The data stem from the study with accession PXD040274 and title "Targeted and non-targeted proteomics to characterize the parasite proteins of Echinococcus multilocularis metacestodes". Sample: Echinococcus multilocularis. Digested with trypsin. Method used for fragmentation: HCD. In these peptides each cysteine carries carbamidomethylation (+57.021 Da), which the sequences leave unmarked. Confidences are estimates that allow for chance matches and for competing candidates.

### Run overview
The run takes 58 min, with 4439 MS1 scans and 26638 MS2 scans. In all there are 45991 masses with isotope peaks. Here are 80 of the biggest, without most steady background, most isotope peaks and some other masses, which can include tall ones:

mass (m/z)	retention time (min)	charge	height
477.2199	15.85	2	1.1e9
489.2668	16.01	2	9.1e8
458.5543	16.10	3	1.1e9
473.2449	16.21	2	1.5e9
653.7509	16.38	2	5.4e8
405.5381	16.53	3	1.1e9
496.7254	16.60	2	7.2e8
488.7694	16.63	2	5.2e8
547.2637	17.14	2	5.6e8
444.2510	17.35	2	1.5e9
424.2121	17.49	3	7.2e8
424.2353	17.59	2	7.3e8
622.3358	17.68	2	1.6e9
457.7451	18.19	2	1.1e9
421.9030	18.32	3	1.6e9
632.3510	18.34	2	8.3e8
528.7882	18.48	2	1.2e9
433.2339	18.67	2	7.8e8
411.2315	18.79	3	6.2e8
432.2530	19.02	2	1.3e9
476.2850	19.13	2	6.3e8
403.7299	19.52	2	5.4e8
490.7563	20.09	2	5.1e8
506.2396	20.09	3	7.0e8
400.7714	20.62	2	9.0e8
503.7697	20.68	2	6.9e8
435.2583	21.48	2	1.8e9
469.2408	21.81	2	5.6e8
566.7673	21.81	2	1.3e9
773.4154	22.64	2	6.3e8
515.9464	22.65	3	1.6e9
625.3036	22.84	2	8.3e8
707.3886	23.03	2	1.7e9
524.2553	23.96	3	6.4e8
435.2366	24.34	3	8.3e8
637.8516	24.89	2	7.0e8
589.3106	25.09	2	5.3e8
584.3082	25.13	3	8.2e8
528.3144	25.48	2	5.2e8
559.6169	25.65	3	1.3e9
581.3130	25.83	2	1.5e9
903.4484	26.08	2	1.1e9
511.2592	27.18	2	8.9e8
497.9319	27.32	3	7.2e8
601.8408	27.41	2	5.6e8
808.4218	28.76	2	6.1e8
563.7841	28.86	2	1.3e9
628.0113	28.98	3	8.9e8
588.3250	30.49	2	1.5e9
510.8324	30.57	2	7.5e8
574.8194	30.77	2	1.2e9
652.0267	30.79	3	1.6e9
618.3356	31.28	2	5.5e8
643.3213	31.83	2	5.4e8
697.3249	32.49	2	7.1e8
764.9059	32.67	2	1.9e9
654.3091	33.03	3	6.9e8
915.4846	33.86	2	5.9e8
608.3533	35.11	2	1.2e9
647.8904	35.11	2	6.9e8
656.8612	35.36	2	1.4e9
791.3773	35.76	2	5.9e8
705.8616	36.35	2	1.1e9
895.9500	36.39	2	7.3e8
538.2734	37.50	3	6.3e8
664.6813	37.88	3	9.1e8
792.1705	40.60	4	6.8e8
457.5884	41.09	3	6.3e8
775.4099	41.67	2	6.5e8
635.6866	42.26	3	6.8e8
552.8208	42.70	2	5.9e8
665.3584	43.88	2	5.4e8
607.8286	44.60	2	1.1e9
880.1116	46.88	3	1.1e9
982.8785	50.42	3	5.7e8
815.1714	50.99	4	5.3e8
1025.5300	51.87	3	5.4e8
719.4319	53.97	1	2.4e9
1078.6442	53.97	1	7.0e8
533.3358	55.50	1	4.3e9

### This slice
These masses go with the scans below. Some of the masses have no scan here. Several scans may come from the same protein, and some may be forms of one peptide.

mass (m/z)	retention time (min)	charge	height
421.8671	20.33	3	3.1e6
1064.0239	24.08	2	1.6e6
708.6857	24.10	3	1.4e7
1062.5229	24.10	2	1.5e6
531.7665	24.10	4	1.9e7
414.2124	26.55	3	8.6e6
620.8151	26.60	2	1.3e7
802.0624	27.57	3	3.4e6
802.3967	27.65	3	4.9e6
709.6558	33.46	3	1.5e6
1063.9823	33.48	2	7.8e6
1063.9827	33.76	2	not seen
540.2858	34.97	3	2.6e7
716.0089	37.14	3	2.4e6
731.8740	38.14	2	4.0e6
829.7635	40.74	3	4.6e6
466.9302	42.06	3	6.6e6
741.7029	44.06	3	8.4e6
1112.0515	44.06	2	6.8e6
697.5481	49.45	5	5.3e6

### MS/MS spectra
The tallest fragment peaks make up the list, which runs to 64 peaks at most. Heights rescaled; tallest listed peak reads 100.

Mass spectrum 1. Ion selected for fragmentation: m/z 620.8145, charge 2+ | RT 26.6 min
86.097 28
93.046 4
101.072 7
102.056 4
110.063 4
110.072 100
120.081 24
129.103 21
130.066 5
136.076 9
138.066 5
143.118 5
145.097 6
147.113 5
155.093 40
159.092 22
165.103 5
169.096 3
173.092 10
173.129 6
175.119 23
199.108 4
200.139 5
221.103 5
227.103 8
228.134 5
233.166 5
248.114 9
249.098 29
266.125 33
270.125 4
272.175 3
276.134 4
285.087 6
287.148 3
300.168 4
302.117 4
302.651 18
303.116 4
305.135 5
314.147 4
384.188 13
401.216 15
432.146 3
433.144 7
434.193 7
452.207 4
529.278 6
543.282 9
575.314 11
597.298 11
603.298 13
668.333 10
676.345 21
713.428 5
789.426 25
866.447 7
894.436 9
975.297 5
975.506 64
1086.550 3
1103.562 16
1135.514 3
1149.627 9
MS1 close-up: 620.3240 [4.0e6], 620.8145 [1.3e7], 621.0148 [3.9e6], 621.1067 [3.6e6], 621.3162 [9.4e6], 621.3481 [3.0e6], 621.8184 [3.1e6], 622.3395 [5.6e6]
Suggested sequence: HQWIFQPER
Confidence: 99%
Could also be: none
Peak assignments:
86.097 28 immonium L/I
93.046 4 ?
101.072 7 immonium Q
102.056 4 immonium E
110.063 4 ?
110.072 100 immonium H
120.081 24 immonium F
129.103 21 ?
130.066 5 ?
136.076 9 ?
138.066 5 ?
143.118 5 ?
145.097 6 ?
147.113 5 ?
155.093 40 ?
159.092 22 immonium W
165.103 5 ?
169.096 3 ?
173.092 10 ?
173.129 6 ?
175.119 23 y(1)
199.108 4 internal PE-CO
200.139 5 ?
221.103 5 ?
227.103 8 internal PE
228.134 5 ?
233.166 5 ?
248.114 9 b(2)-H2O
249.098 29 b(2)-NH3
266.125 33 b(2)
270.125 4 ?
272.175 3 ?
276.134 4 internal FQ
285.087 6 ?
287.148 3 ?
300.168 4 ?
302.117 4 ?
302.651 18 ?
303.116 4 ?
305.135 5 ?
314.147 4 ?
384.188 13 y(3)-NH3
401.216 15 y(3)
432.146 3 ?
433.144 7 ?
434.193 7 b(3)-H2O
452.207 4 b(3)
529.278 6 y(4)
543.282 9 y(8)-H2O^2
575.314 11 ?
597.298 11 ?
603.298 13 ?
668.333 10 ?
676.345 21 y(5)
713.428 5 ?
789.426 25 y(6)
866.447 7 ?
894.436 9 ?
975.297 5 ?
975.506 64 y(7)
1086.550 3 ?
1103.562 16 y(8)
1135.514 3 ?
1149.627 9 ?

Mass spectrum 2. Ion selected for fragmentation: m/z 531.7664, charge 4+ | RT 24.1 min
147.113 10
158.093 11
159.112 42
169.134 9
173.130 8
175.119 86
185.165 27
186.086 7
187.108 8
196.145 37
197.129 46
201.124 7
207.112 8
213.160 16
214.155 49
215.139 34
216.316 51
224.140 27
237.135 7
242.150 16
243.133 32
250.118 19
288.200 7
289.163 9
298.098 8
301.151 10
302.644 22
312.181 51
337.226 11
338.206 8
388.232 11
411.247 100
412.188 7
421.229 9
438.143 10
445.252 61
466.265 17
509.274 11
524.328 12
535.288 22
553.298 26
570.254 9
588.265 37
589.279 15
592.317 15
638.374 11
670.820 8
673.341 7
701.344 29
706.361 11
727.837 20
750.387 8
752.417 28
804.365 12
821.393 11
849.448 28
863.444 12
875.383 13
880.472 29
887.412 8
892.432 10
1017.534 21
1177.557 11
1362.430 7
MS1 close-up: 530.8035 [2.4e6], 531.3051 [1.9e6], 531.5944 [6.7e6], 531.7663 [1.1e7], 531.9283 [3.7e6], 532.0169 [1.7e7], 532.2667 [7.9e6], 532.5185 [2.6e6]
Suggested sequence: QILESVNYCHQNNIVHR
Confidence: 99%
Could also be: none
Peak assignments:
147.113 10 ?
158.093 11 y(1)-NH3
159.112 42 internal SV-CO
169.134 9 ?
173.130 8 ?
175.119 86 y(1)
185.165 27 internal IV-CO
186.086 7 ?
187.108 8 internal SV
196.145 37 ?
197.129 46 ?
201.124 7 ?
207.112 8 ?
213.160 16 internal IV
214.155 49 a(2)
215.139 34 internal LE-CO
216.316 51 ?
224.140 27 b(2)-H2O
237.135 7 internal VH
242.150 16 b(2)
243.133 32 internal LE
250.118 19 ?
288.200 7 ?
289.163 9 ?
298.098 8 internal CH
301.151 10 ?
302.644 22 ?
312.181 51 y(2)
337.226 11 b(3)-H2O
338.206 8 b(3)-NH3
388.232 11 ?
411.247 100 y(3)
412.188 7 ?
421.229 9 ?
438.143 10 internal NYC
445.252 61 ?
466.265 17 b(4)-H2O
509.274 11 y(8)^2
524.328 12 y(4)
535.288 22 ?
553.298 26 b(5)-H2O
570.254 9 ?
588.265 37 ?
589.279 15 y(9)^2
592.317 15 ?
638.374 11 y(5)
670.820 8 y(10)^2
673.341 7 ?
701.344 29 ?
706.361 11 ?
727.837 20 y(11)^2
750.387 8 ?
752.417 28 y(6)
804.365 12 ?
821.393 11 ?
849.448 28 ?
863.444 12 y(7)-NH3
875.383 13 ?
880.472 29 y(7)
887.412 8 ?
892.432 10 ?
1017.534 21 y(8)
1177.557 11 y(9)
1362.430 7 ?
Looks chimeric with: KGDSAEIADNFGVNR (3+), giving y(2) (289.163); b(3) (301.151); y(3) (388.232); y(4) (445.252); b(6) (588.265); y(5) (592.317); b(7) (701.344); y(6) (706.361); y(7) (821.393); b(9) (887.412); y(8) (892.432)

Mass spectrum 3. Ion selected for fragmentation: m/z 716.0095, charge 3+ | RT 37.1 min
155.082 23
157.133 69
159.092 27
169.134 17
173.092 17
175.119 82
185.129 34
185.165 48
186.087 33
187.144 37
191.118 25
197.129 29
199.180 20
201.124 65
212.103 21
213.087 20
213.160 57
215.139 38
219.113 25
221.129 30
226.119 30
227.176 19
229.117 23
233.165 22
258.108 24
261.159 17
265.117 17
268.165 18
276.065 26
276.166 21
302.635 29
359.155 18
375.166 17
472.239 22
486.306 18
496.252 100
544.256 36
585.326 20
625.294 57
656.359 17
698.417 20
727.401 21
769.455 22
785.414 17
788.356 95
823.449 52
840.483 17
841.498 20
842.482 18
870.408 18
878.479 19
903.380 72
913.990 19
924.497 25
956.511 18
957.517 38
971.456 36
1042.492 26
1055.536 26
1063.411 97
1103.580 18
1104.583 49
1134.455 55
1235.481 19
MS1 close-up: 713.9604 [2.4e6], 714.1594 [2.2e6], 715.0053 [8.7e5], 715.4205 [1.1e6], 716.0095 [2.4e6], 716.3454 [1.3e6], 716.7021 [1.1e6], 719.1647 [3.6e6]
Suggested sequence: LTEQLLAAATACDYEGYTR
Confidence: 99%
Could also be: none
Peak assignments:
155.082 23 internal AT-H2O
157.133 69 internal LA-CO
159.092 27 ?
169.134 17 ?
173.092 17 internal AT
175.119 82 y(1)
185.129 34 internal LA
185.165 48 ?
186.087 33 ?
187.144 37 a(2)
191.118 25 ?
197.129 29 b(2)-H2O
199.180 20 internal LL-CO
201.124 65 ?
212.103 21 ?
213.087 20 ?
213.160 57 ?
215.139 38 b(2)
219.113 25 ?
221.129 30 ?
226.119 30 ?
227.176 19 internal LL
229.117 23 ?
233.165 22 ?
258.108 24 internal EQ
261.159 17 ?
265.117 17 internal YT
268.165 18 ?
276.065 26 internal CD
276.166 21 y(2)
302.635 29 ?
359.155 18 internal TEQ
375.166 17 ?
472.239 22 b(4)
486.306 18 ?
496.252 100 y(4)
544.256 36 ?
585.326 20 b(5)
625.294 57 y(5)
656.359 17 ?
698.417 20 b(6)
727.401 21 ?
769.455 22 b(7)
785.414 17 ?
788.356 95 y(6)
823.449 52 b(8)-NH3
840.483 17 b(8)
841.498 20 ?
842.482 18 ?
870.408 18 ?
878.479 19 ?
903.380 72 y(7)
913.990 19 ?
924.497 25 ?
956.511 18 ?
957.517 38 ?
971.456 36 ?
1042.492 26 ?
1055.536 26 ?
1063.411 97 y(8)
1103.580 18 ?
1104.583 49 ?
1134.455 55 y(9)
1235.481 19 y(10)

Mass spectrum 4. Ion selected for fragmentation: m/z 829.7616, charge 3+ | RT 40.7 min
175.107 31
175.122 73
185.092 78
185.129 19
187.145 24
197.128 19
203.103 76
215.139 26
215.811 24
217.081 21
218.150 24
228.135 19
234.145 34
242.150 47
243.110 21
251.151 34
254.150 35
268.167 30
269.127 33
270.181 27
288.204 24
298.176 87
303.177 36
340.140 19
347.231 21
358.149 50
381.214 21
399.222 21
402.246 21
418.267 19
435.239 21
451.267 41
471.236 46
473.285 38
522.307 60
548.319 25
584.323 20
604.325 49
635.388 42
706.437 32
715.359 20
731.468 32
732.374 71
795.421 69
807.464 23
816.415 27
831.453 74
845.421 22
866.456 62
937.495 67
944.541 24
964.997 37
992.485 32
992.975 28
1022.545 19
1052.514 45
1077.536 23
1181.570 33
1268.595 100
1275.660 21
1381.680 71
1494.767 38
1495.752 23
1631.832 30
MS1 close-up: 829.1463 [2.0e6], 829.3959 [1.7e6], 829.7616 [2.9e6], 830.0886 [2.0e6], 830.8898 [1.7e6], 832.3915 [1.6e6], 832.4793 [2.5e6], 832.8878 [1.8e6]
Suggested sequence: TTIQNPTVHLLSEDAACIAYIR picked at isotope +1
Confidence: 95%
Could also be: none
Peak assignments:
175.107 31 a(2)
175.122 73 y(1)
185.092 78 b(2)-H2O
185.129 19 internal IA
187.145 24 internal TI-CO
197.128 19 internal TI-H2O
203.103 76 b(2)
215.139 26 internal TI
215.811 24 ?
217.081 21 internal SE
218.150 24 ?
228.135 19 ?
234.145 34 ?
242.150 47 internal IQ
243.110 21 internal QN
251.151 34 internal HL
254.150 35 ?
268.167 30 ?
269.127 33 ?
270.181 27 ?
288.204 24 y(2)
298.176 87 b(3)-H2O
303.177 36 ?
340.140 19 ?
347.231 21 ?
358.149 50 ?
381.214 21 ?
399.222 21 ?
402.246 21 ?
418.267 19 ?
435.239 21 internal PTVH
451.267 41 y(3)
471.236 46 ?
473.285 38 ?
522.307 60 y(4)
548.319 25 internal PTVHL
584.323 20 ?
604.325 49 ?
635.388 42 y(5)
706.437 32 ?
715.359 20 ?
731.468 32 ?
732.374 71 ?
795.421 69 y(6)
807.464 23 ?
816.415 27 y(14)^2
831.453 74 ?
845.421 22 ?
866.456 62 y(7)
937.495 67 y(8)
944.541 24 ?
964.997 37 y(17)^2
992.485 32 ?
992.975 28 ?
1022.545 19 ?
1052.514 45 y(9)
1077.536 23 y(19)-NH3^2
1181.570 33 y(10)
1268.595 100 y(11)
1275.660 21 ?
1381.680 71 y(12)
1494.767 38 y(13)
1495.752 23 ?
1631.832 30 y(14)

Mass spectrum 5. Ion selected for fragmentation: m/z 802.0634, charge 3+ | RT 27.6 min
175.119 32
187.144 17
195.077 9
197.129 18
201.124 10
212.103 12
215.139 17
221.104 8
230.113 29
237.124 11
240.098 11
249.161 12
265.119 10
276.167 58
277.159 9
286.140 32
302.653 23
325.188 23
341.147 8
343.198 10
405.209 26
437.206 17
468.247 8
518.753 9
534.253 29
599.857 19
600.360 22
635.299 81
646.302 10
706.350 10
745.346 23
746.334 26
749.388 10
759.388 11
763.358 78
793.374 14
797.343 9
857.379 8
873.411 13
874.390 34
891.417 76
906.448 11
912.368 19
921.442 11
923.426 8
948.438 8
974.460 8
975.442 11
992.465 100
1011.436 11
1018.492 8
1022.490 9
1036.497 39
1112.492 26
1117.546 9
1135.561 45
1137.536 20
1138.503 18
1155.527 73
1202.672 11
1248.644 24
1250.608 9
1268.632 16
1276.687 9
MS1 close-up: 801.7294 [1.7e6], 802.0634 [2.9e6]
Suggested sequence: LTQFTDKSDVLYTQQTEETR picked at isotope +1
Confidence: 99%
Could also be: none
Peak assignments:
175.119 32 y(1)
187.144 17 a(2)
195.077 9 ?
197.129 18 b(2)-H2O
201.124 10 ?
212.103 12 internal TQ-H2O
215.139 17 b(2)
221.104 8 ?
230.113 29 internal TQ
237.124 11 internal YT-CO
240.098 11 ?
249.161 12 ?
265.119 10 internal YT
276.167 58 y(2)
277.159 9 ?
286.140 32 ?
302.653 23 ?
325.188 23 b(3)-H2O
341.147 8 ?
343.198 10 b(3)
405.209 26 y(3)
437.206 17 y(7)-H2O^2
468.247 8 ?
518.753 9 b(9)^2
534.253 29 y(4)
599.857 19 ?
600.360 22 ?
635.299 81 y(5)
646.302 10 ?
706.350 10 ?
745.346 23 y(6)-H2O
746.334 26 y(6)-NH3
749.388 10 ?
759.388 11 ?
763.358 78 y(6)
793.374 14 ?
797.343 9 ?
857.379 8 ?
873.411 13 y(7)-H2O
874.390 34 y(7)-NH3
891.417 76 y(7)
906.448 11 ?
912.368 19 ?
921.442 11 ?
923.426 8 ?
948.438 8 ?
974.460 8 y(8)-H2O
975.442 11 y(8)-NH3
992.465 100 y(8)
1011.436 11 ?
1018.492 8 b(9)-H2O
1022.490 9 y(17)-NH3^2
1036.497 39 b(9)
1112.492 26 ?
1117.546 9 b(10)-H2O
1135.561 45 b(10)
1137.536 20 ?
1138.503 18 y(9)-NH3
1155.527 73 y(9)
1202.672 11 ?
1248.644 24 b(11)
1250.608 9 y(10)-H2O
1268.632 16 ?
1276.687 9 ?

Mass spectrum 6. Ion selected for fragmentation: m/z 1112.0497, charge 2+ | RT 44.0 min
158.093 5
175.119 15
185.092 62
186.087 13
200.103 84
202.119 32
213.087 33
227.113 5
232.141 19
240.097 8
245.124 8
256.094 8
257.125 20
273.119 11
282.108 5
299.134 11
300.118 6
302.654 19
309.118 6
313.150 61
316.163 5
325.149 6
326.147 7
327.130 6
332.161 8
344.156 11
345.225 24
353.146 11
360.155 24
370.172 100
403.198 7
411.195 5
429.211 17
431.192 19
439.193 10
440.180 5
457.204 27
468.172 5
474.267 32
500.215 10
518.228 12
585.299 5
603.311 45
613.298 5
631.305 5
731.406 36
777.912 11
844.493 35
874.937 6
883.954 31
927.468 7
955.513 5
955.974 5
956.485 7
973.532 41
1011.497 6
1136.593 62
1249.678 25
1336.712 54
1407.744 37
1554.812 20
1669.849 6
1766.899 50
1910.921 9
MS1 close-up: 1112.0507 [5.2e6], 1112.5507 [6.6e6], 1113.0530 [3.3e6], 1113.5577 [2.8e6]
Suggested sequence: (ac)-AAQGSPDFASLYELKEELGR
Confidence: 99%
Could also be: none
Peak assignments:
158.093 5 y(1)-NH3
175.119 15 y(1)
185.092 62 b(2)
186.087 13 internal QG
200.103 84 internal AQ
202.119 32 ?
213.087 33 internal PD
227.113 5 ?
232.141 19 y(2)
240.097 8 ?
245.124 8 ?
256.094 8 ?
257.125 20 internal AQG
273.119 11 internal QGS
282.108 5 internal SPD-H2O
299.134 11 ?
300.118 6 internal SPD
302.654 19 ?
309.118 6 ?
313.150 61 b(3)
316.163 5 ?
325.149 6 ?
326.147 7 ?
327.130 6 ?
332.161 8 ?
344.156 11 internal AQGS
345.225 24 y(3)
353.146 11 b(4)-NH3
360.155 24 internal PDF
370.172 100 b(4)
403.198 7 ?
411.195 5 ?
429.211 17 a(5)
431.192 19 internal PDFA
439.193 10 b(5)-H2O
440.180 5 b(5)-NH3
457.204 27 b(5)
468.172 5 ?
474.267 32 y(4)
500.215 10 ?
518.228 12 internal PDFAS
585.299 5 y(5)-H2O
603.311 45 y(5)
613.298 5 ?
631.305 5 internal PDFASL
731.406 36 y(6)
777.912 11 y(13)^2
844.493 35 y(7)
874.937 6 ?
883.954 31 y(15)^2
927.468 7 y(16)^2
955.513 5 y(8)-H2O
955.974 5 y(17)^2
956.485 7 ?
973.532 41 y(8)
1011.497 6 y(18)-NH3^2
1136.593 62 y(9)
1249.678 25 y(10)
1336.712 54 y(11)
1407.744 37 y(12)
1554.812 20 y(13)
1669.849 6 y(14)
1766.899 50 y(15)
1910.921 9 ?

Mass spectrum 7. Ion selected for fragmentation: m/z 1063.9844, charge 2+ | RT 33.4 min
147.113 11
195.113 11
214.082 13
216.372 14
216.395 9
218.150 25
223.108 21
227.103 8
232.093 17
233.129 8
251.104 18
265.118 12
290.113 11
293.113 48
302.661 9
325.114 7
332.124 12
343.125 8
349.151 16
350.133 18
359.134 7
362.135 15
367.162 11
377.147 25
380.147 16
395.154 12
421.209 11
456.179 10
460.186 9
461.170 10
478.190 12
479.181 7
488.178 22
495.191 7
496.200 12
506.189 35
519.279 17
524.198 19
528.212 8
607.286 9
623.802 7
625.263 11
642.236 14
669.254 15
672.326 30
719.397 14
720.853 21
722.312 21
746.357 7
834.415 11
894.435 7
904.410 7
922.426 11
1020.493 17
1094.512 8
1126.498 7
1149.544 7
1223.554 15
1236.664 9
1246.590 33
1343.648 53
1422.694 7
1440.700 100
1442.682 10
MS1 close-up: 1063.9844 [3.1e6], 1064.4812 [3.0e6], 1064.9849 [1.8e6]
Suggested sequence: SGSYEYPPPEWDTVTAEAK
Confidence: 99%
Could also be: none
Peak assignments:
147.113 11 y(1)
195.113 11 internal PP
214.082 13 b(3)-H2O
216.372 14 ?
216.395 9 ?
218.150 25 y(2)
223.108 21 internal SY-CO
227.103 8 internal PE
232.093 17 b(3)
233.129 8 ?
251.104 18 internal SY
265.118 12 internal YE-CO
290.113 11 ?
293.113 48 internal YE
302.661 9 ?
325.114 7 ?
332.124 12 ?
343.125 8 ?
349.151 16 ?
350.133 18 ?
359.134 7 ?
362.135 15 internal SYE-H2O
367.162 11 a(4)
377.147 25 b(4)-H2O
380.147 16 internal SYE
395.154 12 b(4)
421.209 11 internal PPPE
456.179 10 internal YEY
460.186 9 ?
461.170 10 ?
478.190 12 ?
479.181 7 ?
488.178 22 ?
495.191 7 ?
496.200 12 a(5)
506.189 35 b(5)-H2O
519.279 17 y(5)
524.198 19 b(5)
528.212 8 internal PEWD
607.286 9 internal PPPEW
623.802 7 y(11)^2
625.263 11 internal PPEWD
642.236 14 ?
669.254 15 b(6)-H2O
672.326 30 y(12)^2
719.397 14 y(7)
720.853 21 y(13)^2
722.312 21 internal PPPEWD
746.357 7 ?
834.415 11 y(8)
894.435 7 ?
904.410 7 ?
922.426 11 ?
1020.493 17 y(9)
1094.512 8 ?
1126.498 7 ?
1149.544 7 y(10)
1223.554 15 ?
1236.664 9 ?
1246.590 33 y(11)
1343.648 53 y(12)
1422.694 7 y(13)-H2O
1440.700 100 y(13)
1442.682 10 ?

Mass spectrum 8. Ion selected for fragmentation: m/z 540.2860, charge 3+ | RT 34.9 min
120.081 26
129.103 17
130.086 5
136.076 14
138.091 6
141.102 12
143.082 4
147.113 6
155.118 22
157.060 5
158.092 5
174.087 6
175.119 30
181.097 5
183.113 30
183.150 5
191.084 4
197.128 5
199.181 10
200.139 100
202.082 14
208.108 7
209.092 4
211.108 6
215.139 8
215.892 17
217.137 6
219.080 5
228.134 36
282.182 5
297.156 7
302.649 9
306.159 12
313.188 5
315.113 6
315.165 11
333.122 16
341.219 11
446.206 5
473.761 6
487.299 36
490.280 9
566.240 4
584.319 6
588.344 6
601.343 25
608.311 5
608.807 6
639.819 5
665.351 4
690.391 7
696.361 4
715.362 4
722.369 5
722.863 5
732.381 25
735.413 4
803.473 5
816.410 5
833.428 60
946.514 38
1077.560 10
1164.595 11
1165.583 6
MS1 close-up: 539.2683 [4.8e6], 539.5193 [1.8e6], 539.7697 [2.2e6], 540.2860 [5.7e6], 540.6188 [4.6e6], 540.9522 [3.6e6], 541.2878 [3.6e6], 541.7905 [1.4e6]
Suggested sequence: NLINSMLTMNPSKR
Confidence: 99%
Could also be: none
Peak assignments:
120.081 26 ?
129.103 17 ?
130.086 5 ?
136.076 14 ?
138.091 6 ?
141.102 12 ?
143.082 4 ?
147.113 6 ?
155.118 22 ?
157.060 5 ?
158.092 5 y(1)-NH3
174.087 6 internal NS-CO
175.119 30 y(1)
181.097 5 ?
183.113 30 ?
183.150 5 ?
191.084 4 internal SM-CO
197.128 5 internal LT-H2O
199.181 10 ?
200.139 100 a(2)
202.082 14 internal NS
208.108 7 ?
209.092 4 ?
211.108 6 b(2)-NH3
215.139 8 internal LT
215.892 17 ?
217.137 6 ?
219.080 5 internal SM
228.134 36 b(2)
282.182 5 ?
297.156 7 internal INS-H2O
302.649 9 ?
306.159 12 ?
313.188 5 internal PSK
315.113 6 internal NSM-H2O
315.165 11 internal INS
333.122 16 internal NSM
341.219 11 b(3)
446.206 5 internal INSM
473.761 6 y(8)^2
487.299 36 y(4)
490.280 9 ?
566.240 4 ?
584.319 6 y(5)-NH3
588.344 6 ?
601.343 25 y(5)
608.311 5 ?
608.807 6 ?
639.819 5 y(11)^2
665.351 4 ?
690.391 7 ?
696.361 4 y(12)^2
715.362 4 y(6)-NH3
722.369 5 ?
722.863 5 b(13)^2
732.381 25 y(6)
735.413 4 ?
803.473 5 ?
816.410 5 y(7)-NH3
833.428 60 y(7)
946.514 38 y(8)
1077.560 10 y(9)
1164.595 11 y(10)
1165.583 6 ?

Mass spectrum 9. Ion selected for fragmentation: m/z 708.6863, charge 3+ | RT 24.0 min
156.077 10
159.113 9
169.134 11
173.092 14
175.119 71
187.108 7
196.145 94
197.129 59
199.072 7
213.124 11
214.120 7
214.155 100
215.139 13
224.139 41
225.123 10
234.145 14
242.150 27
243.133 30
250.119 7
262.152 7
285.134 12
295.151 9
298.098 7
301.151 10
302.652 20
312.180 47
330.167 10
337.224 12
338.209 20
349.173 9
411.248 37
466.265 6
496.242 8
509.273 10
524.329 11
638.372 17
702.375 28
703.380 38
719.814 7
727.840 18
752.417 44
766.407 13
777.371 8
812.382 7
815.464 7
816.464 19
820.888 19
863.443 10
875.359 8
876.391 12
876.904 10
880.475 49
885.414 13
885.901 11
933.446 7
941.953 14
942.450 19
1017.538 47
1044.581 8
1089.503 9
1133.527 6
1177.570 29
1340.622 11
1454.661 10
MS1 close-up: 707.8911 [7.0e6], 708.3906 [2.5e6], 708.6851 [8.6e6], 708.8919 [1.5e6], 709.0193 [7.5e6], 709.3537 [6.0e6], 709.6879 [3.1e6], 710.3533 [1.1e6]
Same neutral mass as scan 2, in a different charge state and at about the same time. The peaks in common include that scan's y(4), y(5), y(6), y(7), y(8), y(8)^2, y(9) and y(11)^2.
Suggested sequence: QILESVNYCHQNNIVHR
Confidence: 99%
Could also be: none
Peak assignments:
156.077 10 ?
159.113 9 internal SV-CO
169.134 11 ?
173.092 14 ?
175.119 71 y(1)
187.108 7 internal SV
196.145 94 ?
197.129 59 ?
199.072 7 ?
213.124 11 ?
214.120 7 internal VN
214.155 100 a(2)
215.139 13 internal LE-CO
224.139 41 b(2)-H2O
225.123 10 b(2)-NH3
234.145 14 ?
242.150 27 b(2)
243.133 30 internal LE
250.119 7 ?
262.152 7 ?
285.134 12 ?
295.151 9 y(2)-NH3
298.098 7 internal CH
301.151 10 internal SVN
302.652 20 ?
312.180 47 y(2)
330.167 10 internal LES
337.224 12 b(3)-H2O
338.209 20 b(3)-NH3
349.173 9 ?
411.248 37 y(3)
466.265 6 b(4)-H2O
496.242 8 ?
509.273 10 y(8)^2
524.329 11 y(4)
638.372 17 y(5)
702.375 28 ?
703.380 38 ?
719.814 7 ?
727.840 18 y(11)^2
752.417 44 y(6)
766.407 13 b(7)-H2O
777.371 8 y(12)^2
812.382 7 y(13)-NH3^2
815.464 7 ?
816.464 19 ?
820.888 19 y(13)^2
863.443 10 y(7)-NH3
875.359 8 ?
876.391 12 y(14)-H2O^2
876.904 10 y(14)-NH3^2
880.475 49 y(7)
885.414 13 y(14)^2
885.901 11 ?
933.446 7 y(15)-NH3^2
941.953 14 y(15)^2
942.450 19 y(15)^2 iso1
1017.538 47 y(8)
1044.581 8 ?
1089.503 9 b(9)-H2O
1133.527 6 ?
1177.570 29 y(9)
1340.622 11 y(10)
1454.661 10 y(11)

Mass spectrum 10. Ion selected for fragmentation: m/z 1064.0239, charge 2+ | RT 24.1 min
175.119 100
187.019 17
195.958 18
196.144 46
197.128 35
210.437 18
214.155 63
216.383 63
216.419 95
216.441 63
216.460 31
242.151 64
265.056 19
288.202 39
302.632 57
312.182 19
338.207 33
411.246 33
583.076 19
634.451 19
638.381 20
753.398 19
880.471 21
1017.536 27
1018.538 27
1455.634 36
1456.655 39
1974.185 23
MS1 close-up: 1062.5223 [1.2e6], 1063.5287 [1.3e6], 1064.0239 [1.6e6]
Suggested sequence: QILESVN(deam)YCHQNNIVHR picked at isotope +2
Confidence: 50%
Could also be: QILESVNYCHQNNIVHR picked at isotope +3 - 30%; QILESVNYCHQN(deam)NIVHR picked at isotope +2 - 10%
The extra dalton could be deamidation or an isotope peak.
Peak assignments, assuming the first:
175.119 100 y(1)
187.019 17 ?
195.958 18 ?
196.144 46 ?
197.128 35 ?
210.437 18 ?
214.155 63 a(2)
216.383 63 ?
216.419 95 ?
216.441 63 ?
216.460 31 ?
242.151 64 b(2)
265.056 19 ?
288.202 39 ?
302.632 57 ?
312.182 19 y(2)
338.207 33 b(3)-NH3
411.246 33 y(3)
583.076 19 ?
634.451 19 ?
638.381 20 y(5)
753.398 19 ?
880.471 21 y(7)
1017.536 27 y(8)
1018.538 27 y(8) iso1
1455.634 36 y(11)
1456.655 39 ?
1974.185 23 ?

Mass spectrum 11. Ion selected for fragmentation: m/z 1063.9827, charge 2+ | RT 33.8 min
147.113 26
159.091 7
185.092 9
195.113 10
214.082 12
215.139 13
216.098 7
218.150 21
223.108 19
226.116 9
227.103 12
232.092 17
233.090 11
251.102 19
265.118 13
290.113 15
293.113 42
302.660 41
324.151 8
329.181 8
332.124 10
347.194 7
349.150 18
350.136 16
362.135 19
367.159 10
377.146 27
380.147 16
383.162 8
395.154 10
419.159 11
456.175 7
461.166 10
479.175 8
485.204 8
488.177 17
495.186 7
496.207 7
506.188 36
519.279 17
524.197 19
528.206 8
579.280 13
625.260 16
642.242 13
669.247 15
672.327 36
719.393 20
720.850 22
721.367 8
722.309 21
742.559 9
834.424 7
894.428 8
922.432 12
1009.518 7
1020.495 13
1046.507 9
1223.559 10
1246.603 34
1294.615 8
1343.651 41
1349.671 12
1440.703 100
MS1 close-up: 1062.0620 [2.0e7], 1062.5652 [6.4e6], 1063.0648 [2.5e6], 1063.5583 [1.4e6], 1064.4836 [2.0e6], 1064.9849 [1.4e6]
Same precursor as scan 7 and at about the same time. Recurring here: that scan's y(7), y(8), y(9), y(11), y(12), y(12)^2, y(13) and y(13)^2.
Suggested sequence: SGSYEYPPPEWDTVTAEAK
Confidence: 99%
Could also be: none
Peak assignments:
147.113 26 y(1)
159.091 7 immonium W
185.092 9 ?
195.113 10 internal PP
214.082 12 b(3)-H2O
215.139 13 ?
216.098 7 ?
218.150 21 y(2)
223.108 19 internal SY-CO
226.116 9 ?
227.103 12 internal PE
232.092 17 b(3)
233.090 11 internal SY-H2O
251.102 19 internal SY
265.118 13 internal YE-CO
290.113 15 ?
293.113 42 internal YE
302.660 41 ?
324.151 8 ?
329.181 8 y(3)-H2O
332.124 10 ?
347.194 7 y(3)
349.150 18 ?
350.136 16 ?
362.135 19 internal SYE-H2O
367.159 10 a(4)
377.146 27 b(4)-H2O
380.147 16 internal SYE
383.162 8 ?
395.154 10 b(4)
419.159 11 ?
456.175 7 internal YEY
461.166 10 ?
479.175 8 ?
485.204 8 ?
488.177 17 ?
495.186 7 ?
496.207 7 a(5)
506.188 36 b(5)-H2O
519.279 17 y(5)
524.197 19 b(5)
528.206 8 internal PEWD
579.280 13 ?
625.260 16 internal PPEWD
642.242 13 ?
669.247 15 b(6)-H2O
672.327 36 y(12)^2
719.393 20 y(7)
720.850 22 y(13)^2
721.367 8 ?
722.309 21 internal PPPEWD
742.559 9 ?
834.424 7 y(8)
894.428 8 ?
922.432 12 ?
1009.518 7 ?
1020.495 13 y(9)
1046.507 9 ?
1223.559 10 ?
1246.603 34 y(11)
1294.615 8 ?
1343.651 41 y(12)
1349.671 12 ?
1440.703 100 y(13)

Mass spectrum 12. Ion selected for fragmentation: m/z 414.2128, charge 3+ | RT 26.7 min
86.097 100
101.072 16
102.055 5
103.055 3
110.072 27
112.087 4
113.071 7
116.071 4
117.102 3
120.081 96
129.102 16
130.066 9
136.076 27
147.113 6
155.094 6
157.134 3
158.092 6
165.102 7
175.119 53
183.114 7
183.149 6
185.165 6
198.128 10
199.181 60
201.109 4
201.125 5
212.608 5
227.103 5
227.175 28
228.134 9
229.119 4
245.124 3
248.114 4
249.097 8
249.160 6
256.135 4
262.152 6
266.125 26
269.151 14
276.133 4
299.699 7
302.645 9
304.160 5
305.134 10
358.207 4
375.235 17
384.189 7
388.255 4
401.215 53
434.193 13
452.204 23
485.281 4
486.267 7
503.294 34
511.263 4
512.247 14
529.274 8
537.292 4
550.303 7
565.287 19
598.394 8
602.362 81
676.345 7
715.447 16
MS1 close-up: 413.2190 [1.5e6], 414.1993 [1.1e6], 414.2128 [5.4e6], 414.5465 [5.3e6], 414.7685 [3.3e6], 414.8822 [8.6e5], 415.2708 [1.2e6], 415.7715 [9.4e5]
The same neutral mass as scan 1, in a different charge state and at about the same time. Shared peaks include scan 1's b(2), b(3), y(1), y(3), y(4) and y(5).
Suggested sequence: HQWIFQPER
Confidence: 99%
Could also be: none
Peak assignments:
86.097 100 immonium L/I
101.072 16 immonium Q
102.055 5 immonium E
103.055 3 ?
110.072 27 immonium H
112.087 4 immonium R-NH3
113.071 7 ?
116.071 4 ?
117.102 3 ?
120.081 96 immonium F
129.102 16 ?
130.066 9 ?
136.076 27 ?
147.113 6 ?
155.094 6 ?
157.134 3 ?
158.092 6 y(1)-NH3
165.102 7 ?
175.119 53 y(1)
183.114 7 ?
183.149 6 ?
185.165 6 ?
198.128 10 ?
199.181 60 ?
201.109 4 y(3)^2
201.125 5 ?
212.608 5 ?
227.103 5 internal PE
227.175 28 ?
228.134 9 ?
229.119 4 ?
245.124 3 ?
248.114 4 b(2)-H2O
249.097 8 b(2)-NH3
249.160 6 ?
256.135 4 y(4)-H2O^2
262.152 6 ?
266.125 26 b(2)
269.151 14 ?
276.133 4 internal FQ
299.699 7 ?
302.645 9 ?
304.160 5 y(2)
305.134 10 ?
358.207 4 ?
375.235 17 ?
384.189 7 y(3)-NH3
388.255 4 ?
401.215 53 y(3)
434.193 13 b(3)-H2O
452.204 23 b(3)
485.281 4 ?
486.267 7 internal IFQP
503.294 34 ?
511.263 4 y(4)-H2O
512.247 14 y(4)-NH3
529.274 8 y(4)
537.292 4 a(4)
550.303 7 ?
565.287 19 b(4)
598.394 8 ?
602.362 81 ?
676.345 7 y(5)
715.447 16 ?
Looks chimeric with: LLVQLSR (2+), giving b(2) (227.175); y(2) (262.152); y(3) (375.235); y(4) (503.294); y(5) (602.362); y(6) (715.447)

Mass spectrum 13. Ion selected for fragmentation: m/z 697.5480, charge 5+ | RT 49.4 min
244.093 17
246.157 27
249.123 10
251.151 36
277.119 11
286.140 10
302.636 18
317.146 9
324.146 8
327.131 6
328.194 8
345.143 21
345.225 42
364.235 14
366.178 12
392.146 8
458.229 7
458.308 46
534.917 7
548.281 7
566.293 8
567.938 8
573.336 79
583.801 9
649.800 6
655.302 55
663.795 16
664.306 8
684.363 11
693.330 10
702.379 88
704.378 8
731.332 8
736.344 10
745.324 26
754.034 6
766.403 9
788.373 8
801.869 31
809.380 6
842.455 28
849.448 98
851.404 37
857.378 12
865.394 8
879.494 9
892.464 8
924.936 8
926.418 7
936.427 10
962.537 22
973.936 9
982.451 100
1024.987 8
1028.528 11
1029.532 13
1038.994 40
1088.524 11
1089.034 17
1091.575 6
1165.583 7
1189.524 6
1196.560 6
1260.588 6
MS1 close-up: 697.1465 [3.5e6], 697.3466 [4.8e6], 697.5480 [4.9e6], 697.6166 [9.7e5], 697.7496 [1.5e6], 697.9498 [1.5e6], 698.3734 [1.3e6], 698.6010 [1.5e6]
Suggested sequence: LHDSIQDENHHYLVFDLVTGGELFEDIVAR picked at isotope +2
Confidence: 99%
Could also be: none
Peak assignments:
244.093 17 internal QD
246.157 27 y(2)
249.123 10 internal FE-CO
251.151 36 b(2)
277.119 11 internal FE
286.140 10 ?
302.636 18 ?
317.146 9 ?
324.146 8 ?
327.131 6 ?
328.194 8 ?
345.143 21 internal TGGE
345.225 42 y(3)
364.235 14 ?
366.178 12 b(3)
392.146 8 internal FED
458.229 7 ?
458.308 46 y(4)
534.917 7 b(13)^3
548.281 7 b(5)-H2O
566.293 8 b(5)
567.938 8 b(14)^3
573.336 79 y(5)
583.801 9 ?
649.800 6 ?
655.302 55 b(16)^3
663.795 16 b(11)^2
664.306 8 ?
684.363 11 y(6)-H2O
693.330 10 ?
702.379 88 y(6)
704.378 8 ?
731.332 8 ?
736.344 10 ?
745.324 26 b(12)^2
754.034 6 ?
766.403 9 ?
788.373 8 ?
801.869 31 b(13)^2
809.380 6 b(7)
842.455 28 ?
849.448 98 y(7)
851.404 37 b(14)^2
857.378 12 ?
865.394 8 ?
879.494 9 ?
892.464 8 ?
924.936 8 b(15)^2
926.418 7 ?
936.427 10 ?
962.537 22 y(8)
973.936 9 b(16)-NH3^2
982.451 100 b(16)^2
1024.987 8 ?
1028.528 11 ?
1029.532 13 ?
1038.994 40 b(17)^2
1088.524 11 b(18)^2
1089.034 17 b(18)^2 iso1
1091.575 6 y(9)
1165.583 7 ?
1189.524 6 b(10)
1196.560 6 ?
1260.588 6 b(22)^2

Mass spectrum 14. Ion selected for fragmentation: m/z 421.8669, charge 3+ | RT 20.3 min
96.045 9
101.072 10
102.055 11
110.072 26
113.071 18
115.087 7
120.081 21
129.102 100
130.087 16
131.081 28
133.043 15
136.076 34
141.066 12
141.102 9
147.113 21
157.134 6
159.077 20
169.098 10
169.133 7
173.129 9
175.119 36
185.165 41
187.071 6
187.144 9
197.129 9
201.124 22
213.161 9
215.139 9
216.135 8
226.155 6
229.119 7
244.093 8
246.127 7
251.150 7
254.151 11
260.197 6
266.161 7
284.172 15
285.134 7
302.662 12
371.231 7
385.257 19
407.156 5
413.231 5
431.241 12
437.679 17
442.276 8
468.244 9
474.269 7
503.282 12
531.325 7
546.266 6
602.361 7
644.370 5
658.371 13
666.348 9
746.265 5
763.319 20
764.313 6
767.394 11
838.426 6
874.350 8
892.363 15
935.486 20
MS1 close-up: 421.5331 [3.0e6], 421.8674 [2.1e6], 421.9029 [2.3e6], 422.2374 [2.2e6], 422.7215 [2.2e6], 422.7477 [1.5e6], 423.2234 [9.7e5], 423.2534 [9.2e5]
Suggested sequence: GTLVEGCDFHK picked at isotope +1
Confidence: 99%
Could also be: none
Peak assignments:
96.045 9 ?
101.072 10 ?
102.055 11 immonium E
110.072 26 immonium H
113.071 18 ?
115.087 7 ?
120.081 21 immonium F
129.102 100 y(1)-H2O
130.087 16 y(1)-NH3
131.081 28 a(2)
133.043 15 immonium C(cam)
136.076 34 ?
141.066 12 b(2)-H2O
141.102 9 ?
147.113 21 y(1)
157.134 6 ?
159.077 20 b(2)
169.098 10 ?
169.133 7 ?
173.129 9 ?
175.119 36 ?
185.165 41 ?
187.071 6 ?
187.144 9 ?
197.129 9 ?
201.124 22 ?
213.161 9 ?
215.139 9 ?
216.135 8 ?
226.155 6 ?
229.119 7 ?
244.093 8 ?
246.127 7 ?
251.150 7 ?
254.151 11 b(3)-H2O
260.197 6 ?
266.161 7 y(2)-H2O
284.172 15 y(2)
285.134 7 ?
302.662 12 ?
371.231 7 b(4)
385.257 19 ?
407.156 5 ?
413.231 5 y(3)-H2O
431.241 12 y(3)
437.679 17 y(7)-H2O^2
442.276 8 ?
468.244 9 ?
474.269 7 ?
503.282 12 ?
531.325 7 ?
546.266 6 y(4)
602.361 7 ?
644.370 5 ?
658.371 13 ?
666.348 9 ?
746.265 5 ?
763.319 20 y(6)
764.313 6 ?
767.394 11 ?
838.426 6 ?
874.350 8 y(7)-H2O
892.363 15 y(7)
935.486 20 ?

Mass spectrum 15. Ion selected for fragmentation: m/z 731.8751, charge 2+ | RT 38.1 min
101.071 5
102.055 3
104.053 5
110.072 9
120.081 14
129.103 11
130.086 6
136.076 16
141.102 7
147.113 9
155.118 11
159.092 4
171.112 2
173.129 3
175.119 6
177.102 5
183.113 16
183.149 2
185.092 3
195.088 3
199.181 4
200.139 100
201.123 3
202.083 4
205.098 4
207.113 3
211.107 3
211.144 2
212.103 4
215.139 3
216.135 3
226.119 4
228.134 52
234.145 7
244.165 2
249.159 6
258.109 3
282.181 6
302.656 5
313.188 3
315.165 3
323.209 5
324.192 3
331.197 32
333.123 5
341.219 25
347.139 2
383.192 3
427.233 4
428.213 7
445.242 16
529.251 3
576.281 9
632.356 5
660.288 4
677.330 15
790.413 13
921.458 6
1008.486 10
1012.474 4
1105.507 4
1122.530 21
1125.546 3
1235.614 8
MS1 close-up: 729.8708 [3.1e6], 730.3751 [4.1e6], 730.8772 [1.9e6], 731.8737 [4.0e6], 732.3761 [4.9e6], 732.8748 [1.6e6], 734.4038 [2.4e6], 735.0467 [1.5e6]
Against scan 8, the neutral mass is about 156.10 Da lighter. Recurring here: scan 8's b(2) and b(3). Moved by the same mass: scan 8's y(4) to 331.197 (y(3) here), y(5) to 445.242 (y(4) here), y(6) to 576.281 (y(5) here), y(7) to 677.330 (y(6) here), y(8) to 790.413 (y(7) here).
Suggested sequence: NLINSMLTMNPSK
Confidence: 99%
Could also be: none
Peak assignments:
101.071 5 ?
102.055 3 ?
104.053 5 immonium M
110.072 9 ?
120.081 14 ?
129.103 11 y(1)-H2O
130.086 6 y(1)-NH3
136.076 16 ?
141.102 7 ?
147.113 9 y(1)
155.118 11 ?
159.092 4 ?
171.112 2 ?
173.129 3 ?
175.119 6 ?
177.102 5 ?
183.113 16 ?
183.149 2 ?
185.092 3 internal PS
195.088 3 ?
199.181 4 ?
200.139 100 a(2)
201.123 3 ?
202.083 4 internal NS
205.098 4 ?
207.113 3 ?
211.107 3 b(2)-NH3
211.144 2 ?
212.103 4 internal NP
215.139 3 internal LT
216.135 3 y(2)-H2O
226.119 4 ?
228.134 52 b(2)
234.145 7 y(2)
244.165 2 ?
249.159 6 ?
258.109 3 ?
282.181 6 ?
302.656 5 ?
313.188 3 y(3)-H2O
315.165 3 internal INS
323.209 5 b(3)-H2O
324.192 3 b(3)-NH3
331.197 32 y(3)
333.123 5 internal NSM
341.219 25 b(3)
347.139 2 internal TMN
383.192 3 ?
427.233 4 y(4)-H2O
428.213 7 y(4)-NH3
445.242 16 y(4)
529.251 3 ?
576.281 9 y(5)
632.356 5 ?
660.288 4 ?
677.330 15 y(6)
790.413 13 y(7)
921.458 6 y(8)
1008.486 10 y(9)
1012.474 4 ?
1105.507 4 y(10)-NH3
1122.530 21 y(10)
1125.546 3 ?
1235.614 8 y(11)

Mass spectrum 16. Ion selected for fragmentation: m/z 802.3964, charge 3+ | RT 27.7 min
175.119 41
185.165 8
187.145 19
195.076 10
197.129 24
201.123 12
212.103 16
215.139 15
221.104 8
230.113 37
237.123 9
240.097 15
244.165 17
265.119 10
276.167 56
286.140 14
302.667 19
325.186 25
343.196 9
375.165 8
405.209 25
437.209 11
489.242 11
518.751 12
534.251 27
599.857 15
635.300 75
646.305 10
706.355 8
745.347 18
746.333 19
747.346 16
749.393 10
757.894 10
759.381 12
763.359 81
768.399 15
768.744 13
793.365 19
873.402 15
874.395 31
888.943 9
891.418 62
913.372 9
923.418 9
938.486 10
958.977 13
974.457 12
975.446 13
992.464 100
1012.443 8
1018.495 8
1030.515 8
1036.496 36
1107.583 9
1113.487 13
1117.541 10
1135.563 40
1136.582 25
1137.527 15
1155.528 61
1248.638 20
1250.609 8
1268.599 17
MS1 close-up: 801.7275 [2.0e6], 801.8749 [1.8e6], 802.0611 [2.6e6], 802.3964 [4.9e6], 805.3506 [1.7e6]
Suggested sequence: LTQFTDKSDVLYTQQTEETR picked at isotope +2
Confidence: 99%
Could also be: none
Peak assignments:
175.119 41 y(1)
185.165 8 ?
187.145 19 a(2)
195.076 10 ?
197.129 24 b(2)-H2O
201.123 12 ?
212.103 16 internal TQ-H2O
215.139 15 b(2)
221.104 8 ?
230.113 37 internal TQ
237.123 9 internal YT-CO
240.097 15 ?
244.165 17 ?
265.119 10 internal YT
276.167 56 y(2)
286.140 14 ?
302.667 19 ?
325.186 25 b(3)-H2O
343.196 9 b(3)
375.165 8 ?
405.209 25 y(3)
437.209 11 y(7)-H2O^2
489.242 11 ?
518.751 12 b(9)^2
534.251 27 y(4)
599.857 15 ?
635.300 75 y(5)
646.305 10 ?
706.355 8 b(12)^2
745.347 18 y(6)-H2O
746.333 19 y(6)-NH3
747.346 16 ?
749.393 10 ?
757.894 10 ?
759.381 12 ?
763.359 81 y(6)
768.399 15 ?
768.744 13 ?
793.365 19 ?
873.402 15 y(7)-H2O
874.395 31 y(7)-NH3
888.943 9 ?
891.418 62 y(7)
913.372 9 ?
923.418 9 ?
938.486 10 ?
958.977 13 ?
974.457 12 y(8)-H2O
975.446 13 y(8)-NH3
992.464 100 y(8)
1012.443 8 ?
1018.495 8 ?
1030.515 8 ?
1036.496 36 b(9)
1107.583 9 ?
1113.487 13 ?
1117.541 10 ?
1135.563 40 b(10)
1136.582 25 ?
1137.527 15 y(9)-H2O
1155.528 61 y(9)
1248.638 20 b(11)
1250.609 8 y(10)-H2O
1268.599 17 ?

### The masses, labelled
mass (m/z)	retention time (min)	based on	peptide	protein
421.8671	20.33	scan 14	GTLVEGCDFHK picked at isotope +1	calcium/calmodulin-dependent protein kinase (A0A068Y1E8)
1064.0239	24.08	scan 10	QILESVN(deam)YCHQNNIVHR picked at isotope +2 (uncertain)	calcium/calmodulin-dependent protein kinase (A0A068Y1E8)
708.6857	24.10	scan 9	QILESVNYCHQNNIVHR	calcium/calmodulin-dependent protein kinase (A0A068Y1E8)
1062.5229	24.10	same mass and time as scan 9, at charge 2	QILESVNYCHQNNIVHR	calcium/calmodulin-dependent protein kinase (A0A068Y1E8)
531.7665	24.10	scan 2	QILESVNYCHQNNIVHR	calcium/calmodulin-dependent protein kinase (A0A068Y1E8)
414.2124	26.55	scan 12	HQWIFQPER	calcium/calmodulin-dependent protein kinase (A0A068Y1E8)
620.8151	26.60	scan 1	HQWIFQPER	calcium/calmodulin-dependent protein kinase (A0A068Y1E8)
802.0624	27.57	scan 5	LTQFTDKSDVLYTQQTEETR picked at isotope +1	calcium/calmodulin-dependent protein kinase (A0A068Y1E8)
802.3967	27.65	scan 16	LTQFTDKSDVLYTQQTEETR picked at isotope +2	calcium/calmodulin-dependent protein kinase (A0A068Y1E8)
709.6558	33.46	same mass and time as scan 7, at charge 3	SGSYEYPPPEWDTVTAEAK	calcium/calmodulin-dependent protein kinase (A0A068Y1E8)
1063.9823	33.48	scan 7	SGSYEYPPPEWDTVTAEAK	calcium/calmodulin-dependent protein kinase (A0A068Y1E8)
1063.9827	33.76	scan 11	SGSYEYPPPEWDTVTAEAK	calcium/calmodulin-dependent protein kinase (A0A068Y1E8)
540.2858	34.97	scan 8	NLINSMLTMNPSKR	calcium/calmodulin-dependent protein kinase (A0A068Y1E8)
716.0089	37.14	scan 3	LTEQLLAAATACDYEGYTR	calcium/calmodulin-dependent protein kinase (A0A068Y1E8)
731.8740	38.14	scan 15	NLINSMLTMNPSK	calcium/calmodulin-dependent protein kinase (A0A068Y1E8)
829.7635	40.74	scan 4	TTIQNPTVHLLSEDAACIAYIR picked at isotope +1	calcium/calmodulin-dependent protein kinase (A0A068Y1E8)
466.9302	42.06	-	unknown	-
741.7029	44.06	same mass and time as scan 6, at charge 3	(ac)-AAQGSPDFASLYELKEELGR	calcium/calmodulin-dependent protein kinase (A0A068Y1E8)
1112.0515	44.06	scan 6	(ac)-AAQGSPDFASLYELKEELGR	calcium/calmodulin-dependent protein kinase (A0A068Y1E8)
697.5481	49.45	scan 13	LHDSIQDENHHYLVFDLVTGGELFEDIVAR picked at isotope +2	calcium/calmodulin-dependent protein kinase (A0A068Y1E8)

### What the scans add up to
- Scans 1, 2, 3, 4, 5, 6, 7, 8, 9, 10, 11, 12, 13, 14, 15 and 16: 11 peptides of calcium/calmodulin-dependent protein kinase (A0A068Y1E8). These scans cover residues 2-21, 75-104, 118-134, 227-259, 268-276, 406-424, 439-449 and 466-507 of its 549 residues.